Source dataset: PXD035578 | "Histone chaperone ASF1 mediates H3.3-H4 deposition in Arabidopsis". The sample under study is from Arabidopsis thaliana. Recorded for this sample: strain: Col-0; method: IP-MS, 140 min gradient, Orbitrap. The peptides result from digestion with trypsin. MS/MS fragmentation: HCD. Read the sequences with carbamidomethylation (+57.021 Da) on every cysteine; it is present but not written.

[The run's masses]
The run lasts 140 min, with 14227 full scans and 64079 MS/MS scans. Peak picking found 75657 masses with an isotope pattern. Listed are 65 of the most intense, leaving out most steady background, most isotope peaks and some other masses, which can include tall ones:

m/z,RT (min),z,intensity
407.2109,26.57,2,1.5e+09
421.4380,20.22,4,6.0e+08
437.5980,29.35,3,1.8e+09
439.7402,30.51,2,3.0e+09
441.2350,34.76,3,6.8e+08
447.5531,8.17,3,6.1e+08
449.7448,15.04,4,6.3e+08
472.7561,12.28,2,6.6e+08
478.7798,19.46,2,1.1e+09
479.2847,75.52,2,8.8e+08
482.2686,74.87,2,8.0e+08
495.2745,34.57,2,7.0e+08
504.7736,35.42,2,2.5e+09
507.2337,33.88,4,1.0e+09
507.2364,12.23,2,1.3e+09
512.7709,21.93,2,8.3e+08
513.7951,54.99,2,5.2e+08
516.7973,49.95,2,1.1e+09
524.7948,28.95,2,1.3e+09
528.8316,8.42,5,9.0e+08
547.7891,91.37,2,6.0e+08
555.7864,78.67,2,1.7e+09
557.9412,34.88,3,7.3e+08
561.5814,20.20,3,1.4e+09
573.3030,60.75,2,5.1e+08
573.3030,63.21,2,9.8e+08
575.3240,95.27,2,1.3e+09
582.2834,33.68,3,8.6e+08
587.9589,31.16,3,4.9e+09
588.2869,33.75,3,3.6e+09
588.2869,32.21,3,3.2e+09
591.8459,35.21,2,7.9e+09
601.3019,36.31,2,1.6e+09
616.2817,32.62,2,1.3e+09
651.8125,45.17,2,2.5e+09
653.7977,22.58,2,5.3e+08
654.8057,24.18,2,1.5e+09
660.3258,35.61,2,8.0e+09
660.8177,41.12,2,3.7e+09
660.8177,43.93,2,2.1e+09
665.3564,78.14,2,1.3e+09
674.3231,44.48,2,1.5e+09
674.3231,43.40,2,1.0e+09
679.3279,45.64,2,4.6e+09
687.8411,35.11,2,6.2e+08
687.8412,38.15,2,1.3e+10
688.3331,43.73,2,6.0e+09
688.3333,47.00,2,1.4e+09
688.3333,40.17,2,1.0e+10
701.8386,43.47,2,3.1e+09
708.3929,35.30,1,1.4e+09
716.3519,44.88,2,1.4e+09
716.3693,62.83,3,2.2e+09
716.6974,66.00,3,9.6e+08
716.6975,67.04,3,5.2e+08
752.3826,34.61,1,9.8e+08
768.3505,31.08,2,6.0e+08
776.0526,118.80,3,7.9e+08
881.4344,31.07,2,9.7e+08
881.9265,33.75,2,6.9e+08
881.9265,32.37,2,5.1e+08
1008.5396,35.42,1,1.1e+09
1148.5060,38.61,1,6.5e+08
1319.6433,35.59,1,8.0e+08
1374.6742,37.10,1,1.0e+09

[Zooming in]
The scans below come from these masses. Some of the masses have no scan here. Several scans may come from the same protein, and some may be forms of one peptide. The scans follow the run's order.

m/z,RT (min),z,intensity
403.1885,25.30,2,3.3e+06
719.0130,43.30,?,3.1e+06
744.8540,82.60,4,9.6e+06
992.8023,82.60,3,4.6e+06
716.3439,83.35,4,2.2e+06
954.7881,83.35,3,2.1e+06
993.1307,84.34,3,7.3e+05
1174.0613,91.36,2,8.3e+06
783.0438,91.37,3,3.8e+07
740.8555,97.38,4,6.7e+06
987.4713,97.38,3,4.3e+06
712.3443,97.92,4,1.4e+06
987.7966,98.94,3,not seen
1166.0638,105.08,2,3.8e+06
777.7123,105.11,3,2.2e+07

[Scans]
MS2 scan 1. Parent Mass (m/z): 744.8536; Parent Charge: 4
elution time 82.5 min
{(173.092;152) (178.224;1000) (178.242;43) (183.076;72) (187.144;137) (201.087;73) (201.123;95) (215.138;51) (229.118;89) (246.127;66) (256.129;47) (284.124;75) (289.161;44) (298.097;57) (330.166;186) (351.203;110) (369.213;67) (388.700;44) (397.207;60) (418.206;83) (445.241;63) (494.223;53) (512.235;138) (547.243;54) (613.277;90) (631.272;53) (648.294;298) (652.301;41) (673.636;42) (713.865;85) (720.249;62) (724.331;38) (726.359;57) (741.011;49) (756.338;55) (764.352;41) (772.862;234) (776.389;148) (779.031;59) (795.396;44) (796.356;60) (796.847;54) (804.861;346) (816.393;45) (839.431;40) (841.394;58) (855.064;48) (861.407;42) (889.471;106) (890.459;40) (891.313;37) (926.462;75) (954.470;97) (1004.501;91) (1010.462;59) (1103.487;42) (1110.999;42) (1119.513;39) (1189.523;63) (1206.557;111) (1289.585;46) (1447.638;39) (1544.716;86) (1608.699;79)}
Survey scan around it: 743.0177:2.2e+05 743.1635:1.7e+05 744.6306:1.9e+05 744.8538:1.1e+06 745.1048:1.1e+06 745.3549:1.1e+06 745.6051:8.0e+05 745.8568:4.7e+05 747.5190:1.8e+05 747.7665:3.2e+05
Leading candidate: EATLDILTTHCIPSAM[Oxidation]SDDLKTEERN, probability 99%
Protein: Protease Do-like 9 (DEGP9, Q9FL12)
Annotation: y2 at 289.161, y3 at 418.206, y4 at 547.243, y5 at 648.294, y6 at 776.389, y6++ at 388.700, y7 at 889.471, y7++ at 445.241, y8 at 1004.501, y9 at 1119.513, y10 at 1206.557, y13++ at 756.338, y14 at 1608.699, y14++ at 804.861, y15++ at 861.407, y17+++ at 673.636, y19++ at 1110.999, y19+++ at 741.011, y21+++ at 816.393, b2 at 201.087, y5-NH3 at 631.272, y10-NH3 at 1189.523, y14-CH4SO at 1544.716, y14-CH4SO++ at 772.862, y14-NH3++ at 796.356, b2-H2O at 183.076, b3-H2O at 284.124, b4-H2O at 397.207, b5-H2O at 512.235, a2 at 173.092, internal-TL-CO at 187.144, internal-LD-CO at 201.123, internal-TL at 215.138, internal-LD at 229.118, internal-PSA at 256.129, internal-HC at 298.097, internal-TLD at 330.166, internal-IPSA at 369.213

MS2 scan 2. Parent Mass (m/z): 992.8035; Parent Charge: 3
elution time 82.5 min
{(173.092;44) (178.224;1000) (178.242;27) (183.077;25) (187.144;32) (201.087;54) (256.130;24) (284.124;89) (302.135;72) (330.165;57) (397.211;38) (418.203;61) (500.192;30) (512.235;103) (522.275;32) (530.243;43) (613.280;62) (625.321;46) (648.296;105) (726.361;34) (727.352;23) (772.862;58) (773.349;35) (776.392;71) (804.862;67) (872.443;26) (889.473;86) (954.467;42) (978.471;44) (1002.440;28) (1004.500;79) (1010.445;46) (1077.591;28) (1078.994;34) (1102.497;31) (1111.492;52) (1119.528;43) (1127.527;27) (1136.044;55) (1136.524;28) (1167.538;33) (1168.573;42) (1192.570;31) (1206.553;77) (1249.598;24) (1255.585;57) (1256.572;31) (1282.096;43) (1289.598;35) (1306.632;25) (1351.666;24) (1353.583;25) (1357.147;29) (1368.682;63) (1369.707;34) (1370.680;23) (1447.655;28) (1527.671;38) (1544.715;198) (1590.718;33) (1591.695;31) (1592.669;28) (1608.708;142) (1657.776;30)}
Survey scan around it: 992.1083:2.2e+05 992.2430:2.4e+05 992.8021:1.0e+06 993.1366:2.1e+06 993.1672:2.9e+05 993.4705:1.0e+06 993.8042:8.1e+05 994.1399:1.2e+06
The same neutral mass as scan 1, in a different charge state and at about the same time. Shared peaks include that scan's y5, y6, y7, y8, y9, y10, y14 and y14++.
Leading candidate: EATLDILTTHCIPSAM[Oxidation]SDDLKTEERN, probability 98%
Protein: Protease Do-like 9 (DEGP9, Q9FL12)
Annotation: y3 at 418.203, y5 at 648.296, y6 at 776.392, y7 at 889.473, y8 at 1004.500, y9 at 1119.528, y10 at 1206.553, y11 at 1353.583, y14 at 1608.708, y14++ at 804.862, y20++ at 1167.538, b2 at 201.087, b3 at 302.135, b5 at 530.243, b11 at 1255.585, b12 at 1368.682, y7-NH3 at 872.443, y9-NH3 at 1102.497, y11-CH4SO at 1289.598, y13-CH4SO at 1447.655, y14-CH4SO at 1544.715, y14-H2O at 1590.718, y14-NH3 at 1591.695, y14-CH4SO++ at 772.862, b2-H2O at 183.077, b3-H2O at 284.124, b4-H2O at 397.211, b5-H2O at 512.235, b6-H2O at 625.321, a2 at 173.092, internal-PSA at 256.130, internal-TLD at 330.165, internal-TTHC at 500.192

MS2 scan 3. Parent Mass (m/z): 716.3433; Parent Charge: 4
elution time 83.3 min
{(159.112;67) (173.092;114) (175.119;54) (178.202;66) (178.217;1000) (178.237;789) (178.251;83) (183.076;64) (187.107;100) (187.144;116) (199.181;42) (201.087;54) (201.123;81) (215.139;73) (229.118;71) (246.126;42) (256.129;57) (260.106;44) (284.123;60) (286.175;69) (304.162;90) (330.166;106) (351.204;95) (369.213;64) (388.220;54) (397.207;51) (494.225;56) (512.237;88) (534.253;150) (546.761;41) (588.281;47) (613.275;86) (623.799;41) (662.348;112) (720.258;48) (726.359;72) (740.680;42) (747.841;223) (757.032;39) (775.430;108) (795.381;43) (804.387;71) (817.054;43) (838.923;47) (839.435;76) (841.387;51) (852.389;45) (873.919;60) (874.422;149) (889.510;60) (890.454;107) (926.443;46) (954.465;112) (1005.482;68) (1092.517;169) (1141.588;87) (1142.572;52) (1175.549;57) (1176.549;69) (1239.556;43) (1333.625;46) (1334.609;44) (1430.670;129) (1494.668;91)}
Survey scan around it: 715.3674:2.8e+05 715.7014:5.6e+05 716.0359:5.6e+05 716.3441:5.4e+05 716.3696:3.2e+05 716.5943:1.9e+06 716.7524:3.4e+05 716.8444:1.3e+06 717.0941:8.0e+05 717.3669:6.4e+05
Relative to scan 1, this peptide measures about 114.04 Da lighter. The peaks in common include scan 1's b2. Moved by the same mass: that scan's y2 to 175.119 (y1 here), y3 to 304.162 (y2 here), y5 to 534.253 (y4 here), y6 to 662.348 (y5 here), y7 to 775.430 (y6 here).
Leading candidate: EATLDILTTHCIPSAM[Oxidation]SDDLKTEER, probability 99%
Protein: Protease Do-like 9 (DEGP9, Q9FL12)
Annotation: y1 at 175.119, y2 at 304.162, y4 at 534.253, y5 at 662.348, y6 at 775.430, y6++ at 388.220, y7 at 890.454, y8 at 1005.482, y9 at 1092.517, y9++ at 546.761, y10 at 1239.556, y13 at 1494.668, y13++ at 747.841, y14++ at 804.387, y19+++ at 740.680, b2 at 201.087, y10-CH4SO at 1175.549, y12-CH4SO at 1333.625, y13-CH4SO at 1430.670, y14-H2O++ at 795.381, b2-H2O at 183.076, b3-H2O at 284.123, b4-H2O at 397.207, b5-H2O at 512.237, a2 at 173.092, internal-PSA at 256.129, internal-ATL at 286.175, internal-TLD at 330.166, internal-IPSA at 369.213, y10-CH4SO iso1 at 1176.549

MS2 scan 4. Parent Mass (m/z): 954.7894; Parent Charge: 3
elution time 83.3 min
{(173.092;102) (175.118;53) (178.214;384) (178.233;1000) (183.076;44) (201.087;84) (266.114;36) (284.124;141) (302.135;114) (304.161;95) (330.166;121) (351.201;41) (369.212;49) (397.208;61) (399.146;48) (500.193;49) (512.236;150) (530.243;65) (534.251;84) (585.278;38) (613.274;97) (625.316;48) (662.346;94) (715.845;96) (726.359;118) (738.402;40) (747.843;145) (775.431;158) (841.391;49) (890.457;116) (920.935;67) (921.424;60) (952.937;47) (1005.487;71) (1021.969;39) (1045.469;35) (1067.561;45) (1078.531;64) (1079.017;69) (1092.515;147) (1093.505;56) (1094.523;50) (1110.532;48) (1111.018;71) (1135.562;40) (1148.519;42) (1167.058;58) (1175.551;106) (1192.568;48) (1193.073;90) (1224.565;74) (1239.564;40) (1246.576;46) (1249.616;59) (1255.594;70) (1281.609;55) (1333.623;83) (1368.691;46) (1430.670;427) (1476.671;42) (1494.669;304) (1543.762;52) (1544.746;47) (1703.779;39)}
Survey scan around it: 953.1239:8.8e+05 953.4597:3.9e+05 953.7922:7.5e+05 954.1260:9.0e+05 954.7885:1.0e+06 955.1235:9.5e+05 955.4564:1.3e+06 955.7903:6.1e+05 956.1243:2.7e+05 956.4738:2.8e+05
The same neutral mass as scan 3, in a different charge state and at about the same time. The peaks in common include scan 3's y5, y6, y7, y8, y9, y10, y13 and y13++.
Leading candidate: EATLDILTTHCIPSAM[Oxidation]SDDLKTEER, probability 99%
Protein: Protease Do-like 9 (DEGP9, Q9FL12)
Annotation: y1 at 175.118, y2 at 304.161, y4 at 534.251, y5 at 662.346, y6 at 775.431, y7 at 890.457, y8 at 1005.487, y9 at 1092.515, y10 at 1239.564, y13 at 1494.669, y13++ at 747.843, y16++ at 952.937, y19++ at 1110.532, y20++ at 1167.058, y21++ at 1224.565, b2 at 201.087, b3 at 302.135, b5 at 530.243, b11 at 1255.594, b12 at 1368.691, y10-CH4SO at 1175.551, y12-CH4SO at 1333.623, y13-CH4SO at 1430.670, y13-H2O at 1476.671, y13-CH4SO++ at 715.845, y14-CH4SO at 1543.762, y15-CH4SO at 1703.779, y18-NH3++ at 1045.469, y21-CH4SO++ at 1192.568, b2-H2O at 183.076, b3-H2O at 284.124, b4-H2O at 397.208, b5-H2O at 512.236, b6-H2O at 625.316, b7-H2O at 738.402, a2 at 173.092, internal-TLD at 330.166, internal-IPSA at 369.212, internal-THC at 399.146, internal-TTHC at 500.193, y21-CH4SO++ iso1 at 1193.073

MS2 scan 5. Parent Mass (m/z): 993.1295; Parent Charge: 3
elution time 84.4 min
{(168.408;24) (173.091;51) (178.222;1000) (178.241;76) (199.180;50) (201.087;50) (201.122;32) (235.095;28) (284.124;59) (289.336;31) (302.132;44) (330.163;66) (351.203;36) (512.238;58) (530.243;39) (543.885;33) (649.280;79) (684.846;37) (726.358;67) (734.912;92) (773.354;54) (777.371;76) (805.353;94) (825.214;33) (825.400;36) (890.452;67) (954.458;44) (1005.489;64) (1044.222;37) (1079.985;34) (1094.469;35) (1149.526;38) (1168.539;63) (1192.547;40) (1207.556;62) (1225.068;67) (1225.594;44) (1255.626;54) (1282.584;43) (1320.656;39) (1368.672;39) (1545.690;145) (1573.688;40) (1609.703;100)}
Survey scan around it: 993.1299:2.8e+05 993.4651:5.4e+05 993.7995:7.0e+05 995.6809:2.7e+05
Against scan 2, this peptide measures about 0.98 Da heavier. The peaks in common include that scan's b2, b3, b5 and b12. Moved by the same mass: scan 2's y5 to 649.280, y6 to 777.371, y7 to 890.452, y8 to 1005.489, y10 to 1207.556.
Leading candidate: EATLDILTTHCIPSAM[Oxidation]SDDLKTEERN[Deamidated], probability 80%
Protein: Protease Do-like 9 (DEGP9, Q9FL12), if the peptide is right
Annotation: y5 at 649.280, y6 at 777.371, y7 at 890.452, y8 at 1005.489, y10 at 1207.556, y14 at 1609.703, y14++ at 805.353, b2 at 201.087, b3 at 302.132, b5 at 530.243, b12 at 1368.672, b12++ at 684.846, y14-CH4SO++ at 773.354, b3-H2O at 284.124, b5-H2O at 512.238, a2 at 173.091, internal-TLD at 330.163

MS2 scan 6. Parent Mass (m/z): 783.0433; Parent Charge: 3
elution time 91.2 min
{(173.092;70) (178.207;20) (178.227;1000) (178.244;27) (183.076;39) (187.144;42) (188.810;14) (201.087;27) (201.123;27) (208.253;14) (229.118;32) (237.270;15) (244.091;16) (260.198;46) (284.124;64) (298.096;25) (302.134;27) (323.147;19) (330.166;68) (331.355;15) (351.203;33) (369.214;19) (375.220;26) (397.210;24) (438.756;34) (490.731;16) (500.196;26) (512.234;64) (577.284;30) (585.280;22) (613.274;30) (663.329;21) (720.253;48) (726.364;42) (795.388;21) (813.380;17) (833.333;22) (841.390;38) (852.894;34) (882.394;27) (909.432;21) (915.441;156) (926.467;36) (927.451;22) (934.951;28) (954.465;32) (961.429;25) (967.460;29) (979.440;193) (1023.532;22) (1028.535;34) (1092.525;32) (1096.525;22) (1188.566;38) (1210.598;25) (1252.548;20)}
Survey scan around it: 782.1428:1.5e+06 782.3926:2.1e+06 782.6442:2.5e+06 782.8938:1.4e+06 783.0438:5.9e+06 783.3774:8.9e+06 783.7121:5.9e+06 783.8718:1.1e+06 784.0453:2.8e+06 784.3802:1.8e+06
Relative to scan 3, the neutral mass is about 515.24 Da lighter. Shared peaks include scan 3's b2. Moved by the same mass: scan 3's y6 to 260.198 (y2 here), y7 to 375.220 (y3 here), y9 to 577.284 (y5 here), y13 to 979.440 (y9 here).
Leading candidate: EATLDILTTHCIPSAM[Oxidation]SDDLK, probability 99%
Protein: Protease Do-like 9 (DEGP9, Q9FL12)
Annotation: y2 at 260.198, y3 at 375.220, y5 at 577.284, y8 at 882.394, y9 at 979.440, y10 at 1092.525, y11 at 1252.548, y15++ at 852.894, y16++ at 909.432, b2 at 201.087, b3 at 302.134, y9-CH4SO at 915.441, y9-H2O at 961.429, b2-H2O at 183.076, b3-H2O at 284.124, b4-H2O at 397.210, b5-H2O at 512.234, a2 at 173.092, internal-TLD at 330.166, internal-IPSA at 369.214

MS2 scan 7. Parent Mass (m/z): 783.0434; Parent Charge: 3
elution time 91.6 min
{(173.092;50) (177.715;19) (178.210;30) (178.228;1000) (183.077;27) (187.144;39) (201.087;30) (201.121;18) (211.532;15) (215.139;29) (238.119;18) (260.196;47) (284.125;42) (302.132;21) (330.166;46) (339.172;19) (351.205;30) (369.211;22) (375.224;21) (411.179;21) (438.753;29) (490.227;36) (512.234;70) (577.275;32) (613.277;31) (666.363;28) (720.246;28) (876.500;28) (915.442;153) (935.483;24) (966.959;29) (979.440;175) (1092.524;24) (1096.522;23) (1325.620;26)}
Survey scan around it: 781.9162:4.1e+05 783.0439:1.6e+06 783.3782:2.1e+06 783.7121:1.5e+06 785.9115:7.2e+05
The same precursor as scan 6 and at about the same time. The peaks in common include scan 6's b2, b3, y2, y3, y5, y9 and y10.
Leading candidate: EATLDILTTHCIPSAM[Oxidation]SDDLK, probability 90%
Protein: Protease Do-like 9 (DEGP9, Q9FL12)
Annotation: y2 at 260.196, y3 at 375.224, y5 at 577.275, y9 at 979.440, y9++ at 490.227, y10 at 1092.524, y17++ at 966.959, b2 at 201.087, b3 at 302.132, y9-CH4SO at 915.442, y12-CH4SO at 1325.620, b2-H2O at 183.077, b3-H2O at 284.125, b5-H2O at 512.234, a2 at 173.092, internal-TLD at 330.166, internal-IPSA at 369.211, internal-HCI at 411.179

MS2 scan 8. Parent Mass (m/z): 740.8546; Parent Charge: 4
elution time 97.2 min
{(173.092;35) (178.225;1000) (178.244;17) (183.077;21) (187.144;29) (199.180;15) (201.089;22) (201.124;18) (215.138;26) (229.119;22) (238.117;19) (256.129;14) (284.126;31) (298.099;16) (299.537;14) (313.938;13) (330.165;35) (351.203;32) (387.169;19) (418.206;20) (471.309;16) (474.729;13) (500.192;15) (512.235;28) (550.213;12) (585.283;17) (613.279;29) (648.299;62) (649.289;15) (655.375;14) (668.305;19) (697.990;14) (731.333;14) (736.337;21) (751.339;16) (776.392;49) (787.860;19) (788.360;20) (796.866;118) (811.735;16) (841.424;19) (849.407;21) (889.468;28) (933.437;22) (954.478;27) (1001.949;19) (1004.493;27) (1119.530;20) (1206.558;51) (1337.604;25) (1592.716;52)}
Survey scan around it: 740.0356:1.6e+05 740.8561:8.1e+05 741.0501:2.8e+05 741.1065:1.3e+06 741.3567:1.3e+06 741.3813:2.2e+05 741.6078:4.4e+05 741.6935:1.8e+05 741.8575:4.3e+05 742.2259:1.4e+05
Relative to scan 1, this peptide measures about 16.00 Da lighter. The peaks in common include that scan's b2, y3, y5, y6, y7, y8, y9 and y10. Moved by the same mass, divided by the ion's charge: scan 1's y14 to 1592.716, y14++ to 796.866, y17+++ to 668.305.
Leading candidate: EATLDILTTHCIPSAMSDDLKTEERN, probability 99%
Protein: Protease Do-like 9 (DEGP9, Q9FL12)
Annotation: y3 at 418.206, y5 at 648.299, y6 at 776.392, y7 at 889.468, y8 at 1004.493, y9 at 1119.530, y10 at 1206.558, y11 at 1337.604, y14 at 1592.716, y14++ at 796.866, y16++ at 933.437, y17++ at 1001.949, y17+++ at 668.305, y22+++ at 849.407, b2 at 201.089, y14-H2O++ at 787.860, y14-NH3++ at 788.360, b2-H2O at 183.077, b3-H2O at 284.126, b5-H2O at 512.235, a2 at 173.092, internal-PSA-H2O at 238.117, internal-PSA at 256.129, internal-TLD at 330.165, internal-PSAM at 387.169, internal-TTHC at 500.192

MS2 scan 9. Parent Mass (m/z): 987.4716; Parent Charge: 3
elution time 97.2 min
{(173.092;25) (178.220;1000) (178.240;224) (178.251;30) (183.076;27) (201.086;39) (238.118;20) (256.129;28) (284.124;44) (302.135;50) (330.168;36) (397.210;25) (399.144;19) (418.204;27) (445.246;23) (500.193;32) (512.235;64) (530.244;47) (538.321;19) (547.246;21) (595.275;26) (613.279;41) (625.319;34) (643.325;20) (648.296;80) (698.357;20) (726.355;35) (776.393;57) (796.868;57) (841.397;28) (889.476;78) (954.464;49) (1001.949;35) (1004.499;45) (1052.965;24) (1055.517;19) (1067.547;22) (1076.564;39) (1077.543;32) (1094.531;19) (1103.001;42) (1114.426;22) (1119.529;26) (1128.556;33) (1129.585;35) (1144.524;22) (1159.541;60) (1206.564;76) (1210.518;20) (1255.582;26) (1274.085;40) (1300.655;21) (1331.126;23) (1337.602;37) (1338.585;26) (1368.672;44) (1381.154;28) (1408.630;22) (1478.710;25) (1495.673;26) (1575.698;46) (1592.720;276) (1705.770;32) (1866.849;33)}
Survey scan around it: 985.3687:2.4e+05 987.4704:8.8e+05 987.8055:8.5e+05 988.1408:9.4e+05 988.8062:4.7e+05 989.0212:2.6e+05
The same neutral mass as scan 8, in a different charge state and at about the same time. Recurring here: that scan's y7, y8, y9, y10, y11, y14, y14++ and y17++.
Leading candidate: EATLDILTTHCIPSAMSDDLKTEERN, probability 99%
Protein: Protease Do-like 9 (DEGP9, Q9FL12)
Annotation: y3 at 418.204, y4 at 547.246, y5 at 648.296, y6 at 776.393, y7 at 889.476, y7++ at 445.246, y8 at 1004.499, y9 at 1119.529, y10 at 1206.564, y11 at 1337.602, y12 at 1408.630, y13 at 1495.673, y14 at 1592.720, y14++ at 796.868, y17++ at 1001.949, y19++ at 1103.001, y20++ at 1159.541, b2 at 201.086, b3 at 302.135, b5 at 530.244, b6 at 643.325, b11 at 1255.582, b12 at 1368.672, y10-NH3++ at 595.275, y14-NH3 at 1575.698, b2-H2O at 183.076, b3-H2O at 284.124, b4-H2O at 397.210, b5-H2O at 512.235, b6-H2O at 625.319, b10-H2O at 1077.543, a2 at 173.092, internal-PSA-H2O at 238.118, internal-PSA at 256.129, internal-TLD at 330.168, internal-THC at 399.144, internal-TTHC at 500.193

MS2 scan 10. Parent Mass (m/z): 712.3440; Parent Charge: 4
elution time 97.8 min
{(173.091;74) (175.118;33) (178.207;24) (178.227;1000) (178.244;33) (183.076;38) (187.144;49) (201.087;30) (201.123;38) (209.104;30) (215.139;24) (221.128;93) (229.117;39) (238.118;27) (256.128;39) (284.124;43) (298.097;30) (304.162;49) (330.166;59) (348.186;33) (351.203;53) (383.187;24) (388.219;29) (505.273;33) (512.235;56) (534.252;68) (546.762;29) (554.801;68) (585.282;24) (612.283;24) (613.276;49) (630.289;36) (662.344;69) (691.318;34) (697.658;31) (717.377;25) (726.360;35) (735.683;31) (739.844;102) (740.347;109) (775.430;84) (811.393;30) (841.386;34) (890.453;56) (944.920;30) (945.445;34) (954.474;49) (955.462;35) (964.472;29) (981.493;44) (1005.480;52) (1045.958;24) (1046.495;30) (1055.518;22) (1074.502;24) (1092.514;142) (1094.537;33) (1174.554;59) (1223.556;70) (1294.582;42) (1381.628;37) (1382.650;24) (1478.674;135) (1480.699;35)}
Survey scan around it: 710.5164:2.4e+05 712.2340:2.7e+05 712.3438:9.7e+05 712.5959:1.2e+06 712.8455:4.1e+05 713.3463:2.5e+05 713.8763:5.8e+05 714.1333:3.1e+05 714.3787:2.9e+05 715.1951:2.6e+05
Compared with scan 3, this peptide measures about 16.00 Da lighter. Shared peaks include scan 3's y4, y5, y6, y6++, y7, y8, y9 and y9++. Moved by the same mass, divided by the ion's charge: that scan's y10 to 1223.556, y13 to 1478.674, y13++ to 739.844.
Leading candidate: EATLDILTTHCIPSAMSDDLKTEER, probability 99%
Protein: Protease Do-like 9 (DEGP9, Q9FL12)
Annotation: y1 at 175.118, y2 at 304.162, y4 at 534.252, y5 at 662.344, y6 at 775.430, y6++ at 388.219, y7 at 890.453, y8 at 1005.480, y9 at 1092.514, y9++ at 546.762, y10 at 1223.556, y10++ at 612.283, y11 at 1294.582, y12 at 1381.628, y12++ at 691.318, y13 at 1478.674, y13++ at 739.844, y16++ at 944.920, y16+++ at 630.289, y18+++ at 697.658, y21+++ at 811.393, b2 at 201.087, y9-H2O at 1074.502, b2-H2O at 183.076, b3-H2O at 284.124, b5-H2O at 512.235, a2 at 173.091, internal-PSA-H2O at 238.118, internal-PSA at 256.128, internal-TLD at 330.166, y13++ iso1 at 740.347

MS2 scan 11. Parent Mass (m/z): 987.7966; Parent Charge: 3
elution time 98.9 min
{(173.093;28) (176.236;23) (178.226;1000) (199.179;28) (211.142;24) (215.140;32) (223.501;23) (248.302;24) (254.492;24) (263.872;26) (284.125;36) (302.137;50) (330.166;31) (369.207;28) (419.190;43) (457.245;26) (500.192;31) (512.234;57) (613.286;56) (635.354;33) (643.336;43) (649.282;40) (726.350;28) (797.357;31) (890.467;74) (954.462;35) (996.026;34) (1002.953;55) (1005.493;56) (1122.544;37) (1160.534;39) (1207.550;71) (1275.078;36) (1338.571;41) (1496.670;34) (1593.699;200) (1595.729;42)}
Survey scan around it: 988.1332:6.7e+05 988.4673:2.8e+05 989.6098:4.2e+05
Compared with scan 9, the neutral mass is about 0.97 Da heavier. Shared peaks include that scan's b3 and b6. Moved by the same mass: that scan's y3 to 419.190, y5 to 649.282, y7 to 890.467, y8 to 1005.493, y10 to 1207.550.
Leading candidate: EATLDILTTHCIPSAMSDDLKTEERN[Deamidated], probability 85%
Protein: Protease Do-like 9 (DEGP9, Q9FL12)
Annotation: y3 at 419.190, y5 at 649.282, y7 at 890.467, y8 at 1005.493, y10 at 1207.550, y11 at 1338.571, y13 at 1496.670, y14 at 1593.699, y14++ at 797.357, b3 at 302.137, b6 at 643.336, b3-H2O at 284.125, b5-H2O at 512.234, a2 at 173.093, internal-TLD at 330.166, internal-TTHC at 500.192

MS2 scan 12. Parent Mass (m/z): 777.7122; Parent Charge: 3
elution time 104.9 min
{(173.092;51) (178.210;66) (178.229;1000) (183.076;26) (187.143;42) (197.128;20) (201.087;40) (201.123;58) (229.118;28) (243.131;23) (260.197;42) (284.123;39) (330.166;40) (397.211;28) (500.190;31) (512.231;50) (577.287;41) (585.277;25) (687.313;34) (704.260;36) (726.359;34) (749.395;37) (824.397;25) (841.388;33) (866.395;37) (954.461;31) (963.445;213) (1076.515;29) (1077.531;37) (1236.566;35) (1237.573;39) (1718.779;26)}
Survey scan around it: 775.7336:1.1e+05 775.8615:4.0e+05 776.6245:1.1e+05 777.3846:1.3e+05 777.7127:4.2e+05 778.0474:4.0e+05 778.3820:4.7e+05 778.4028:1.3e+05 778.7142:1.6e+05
Compared with scan 6, this peptide measures about 15.99 Da lighter. The peaks in common include scan 6's b2, y2 and y5. Shifted by that mass: that scan's y8 to 866.395, y9 to 963.445, y11 to 1236.566.
Leading candidate: EATLDILTTHCIPSAMSDDLK, probability 90%
Protein: Protease Do-like 9 (DEGP9, Q9FL12)
Annotation: y2 at 260.197, y5 at 577.287, y8 at 866.395, y9 at 963.445, y11 at 1236.566, y12++ at 687.313, b2 at 201.087, b2-H2O at 183.076, b3-H2O at 284.123, b4-H2O at 397.211, b5-H2O at 512.231, a2 at 173.092, internal-TLD at 330.166, internal-TTHC at 500.190, y11 iso1 at 1237.573

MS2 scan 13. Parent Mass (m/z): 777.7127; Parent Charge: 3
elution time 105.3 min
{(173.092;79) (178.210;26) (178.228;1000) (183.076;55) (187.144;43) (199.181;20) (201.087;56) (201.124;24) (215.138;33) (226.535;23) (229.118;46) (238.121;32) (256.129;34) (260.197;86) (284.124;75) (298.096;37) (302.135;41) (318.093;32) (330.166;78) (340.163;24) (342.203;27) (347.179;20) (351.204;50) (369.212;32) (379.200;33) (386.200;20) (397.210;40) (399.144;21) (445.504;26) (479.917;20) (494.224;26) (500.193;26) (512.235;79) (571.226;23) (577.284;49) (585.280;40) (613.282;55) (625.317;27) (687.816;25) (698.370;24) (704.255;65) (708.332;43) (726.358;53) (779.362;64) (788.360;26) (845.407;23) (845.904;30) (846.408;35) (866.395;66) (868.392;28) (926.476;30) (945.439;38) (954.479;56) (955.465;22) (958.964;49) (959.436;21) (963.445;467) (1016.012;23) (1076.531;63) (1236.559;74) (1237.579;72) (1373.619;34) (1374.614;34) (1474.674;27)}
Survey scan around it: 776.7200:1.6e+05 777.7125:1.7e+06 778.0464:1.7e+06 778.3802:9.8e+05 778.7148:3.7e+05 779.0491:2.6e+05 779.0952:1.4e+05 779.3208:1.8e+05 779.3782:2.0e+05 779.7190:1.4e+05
The same precursor as scan 12 and at about the same time. Recurring here: scan 12's b2, y2, y5, y8, y9 and y11.
Leading candidate: EATLDILTTHCIPSAMSDDLK, probability 99%
Protein: Protease Do-like 9 (DEGP9, Q9FL12)
Annotation: y2 at 260.197, y5 at 577.284, y6 at 708.332, y7 at 779.362, y8 at 866.395, y9 at 963.445, y10 at 1076.531, y11 at 1236.559, y12 at 1373.619, y13 at 1474.674, y14++ at 788.360, y17++ at 958.964, b2 at 201.087, b3 at 302.135, y9-H2O at 945.439, b2-H2O at 183.076, b3-H2O at 284.124, b4-H2O at 397.210, b5-H2O at 512.235, b6-H2O at 625.317, b11-H2O at 1237.579, a2 at 173.092, internal-TL-CO at 187.144, internal-LD-CO at 201.124, internal-TL at 215.138, internal-LD at 229.118, internal-PSA-H2O at 238.121, internal-PSA at 256.129, internal-HC at 298.096, internal-SDD at 318.093, internal-TLD at 330.166, internal-TTH at 340.163, internal-LDI at 342.203, internal-IPSA at 369.212, internal-THC at 399.144, internal-TTHC at 500.193, y12 iso1 at 1374.614

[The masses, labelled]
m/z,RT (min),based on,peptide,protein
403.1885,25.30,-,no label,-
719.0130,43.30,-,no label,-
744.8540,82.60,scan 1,EATLDILTTHCIPSAM[Oxidation]SDDLKTEERN,DEGP9
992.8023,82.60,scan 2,EATLDILTTHCIPSAM[Oxidation]SDDLKTEERN,DEGP9
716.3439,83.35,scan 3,EATLDILTTHCIPSAM[Oxidation]SDDLKTEER,DEGP9
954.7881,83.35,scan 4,EATLDILTTHCIPSAM[Oxidation]SDDLKTEER,DEGP9
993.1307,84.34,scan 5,EATLDILTTHCIPSAM[Oxidation]SDDLKTEERN[Deamidated] (uncertain),"DEGP9, if the peptide is right"
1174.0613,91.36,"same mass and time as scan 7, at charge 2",EATLDILTTHCIPSAM[Oxidation]SDDLK,DEGP9
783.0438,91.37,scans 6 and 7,EATLDILTTHCIPSAM[Oxidation]SDDLK,DEGP9
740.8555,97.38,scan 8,EATLDILTTHCIPSAMSDDLKTEERN,DEGP9
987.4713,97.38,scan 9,EATLDILTTHCIPSAMSDDLKTEERN,DEGP9
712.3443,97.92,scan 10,EATLDILTTHCIPSAMSDDLKTEER,DEGP9
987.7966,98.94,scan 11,EATLDILTTHCIPSAMSDDLKTEERN[Deamidated],DEGP9
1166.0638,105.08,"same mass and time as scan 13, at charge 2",EATLDILTTHCIPSAMSDDLK,DEGP9
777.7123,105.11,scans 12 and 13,EATLDILTTHCIPSAMSDDLK,DEGP9

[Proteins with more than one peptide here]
- Scans 1, 2, 3, 4, 6, 7, 8, 9, 10, 11, 12 and 13: 3 peptides of Protease Do-like 9 (DEGP9, Q9FL12). These scans cover residues 567-592 of its 592 residues. Scan 5 may belong here too.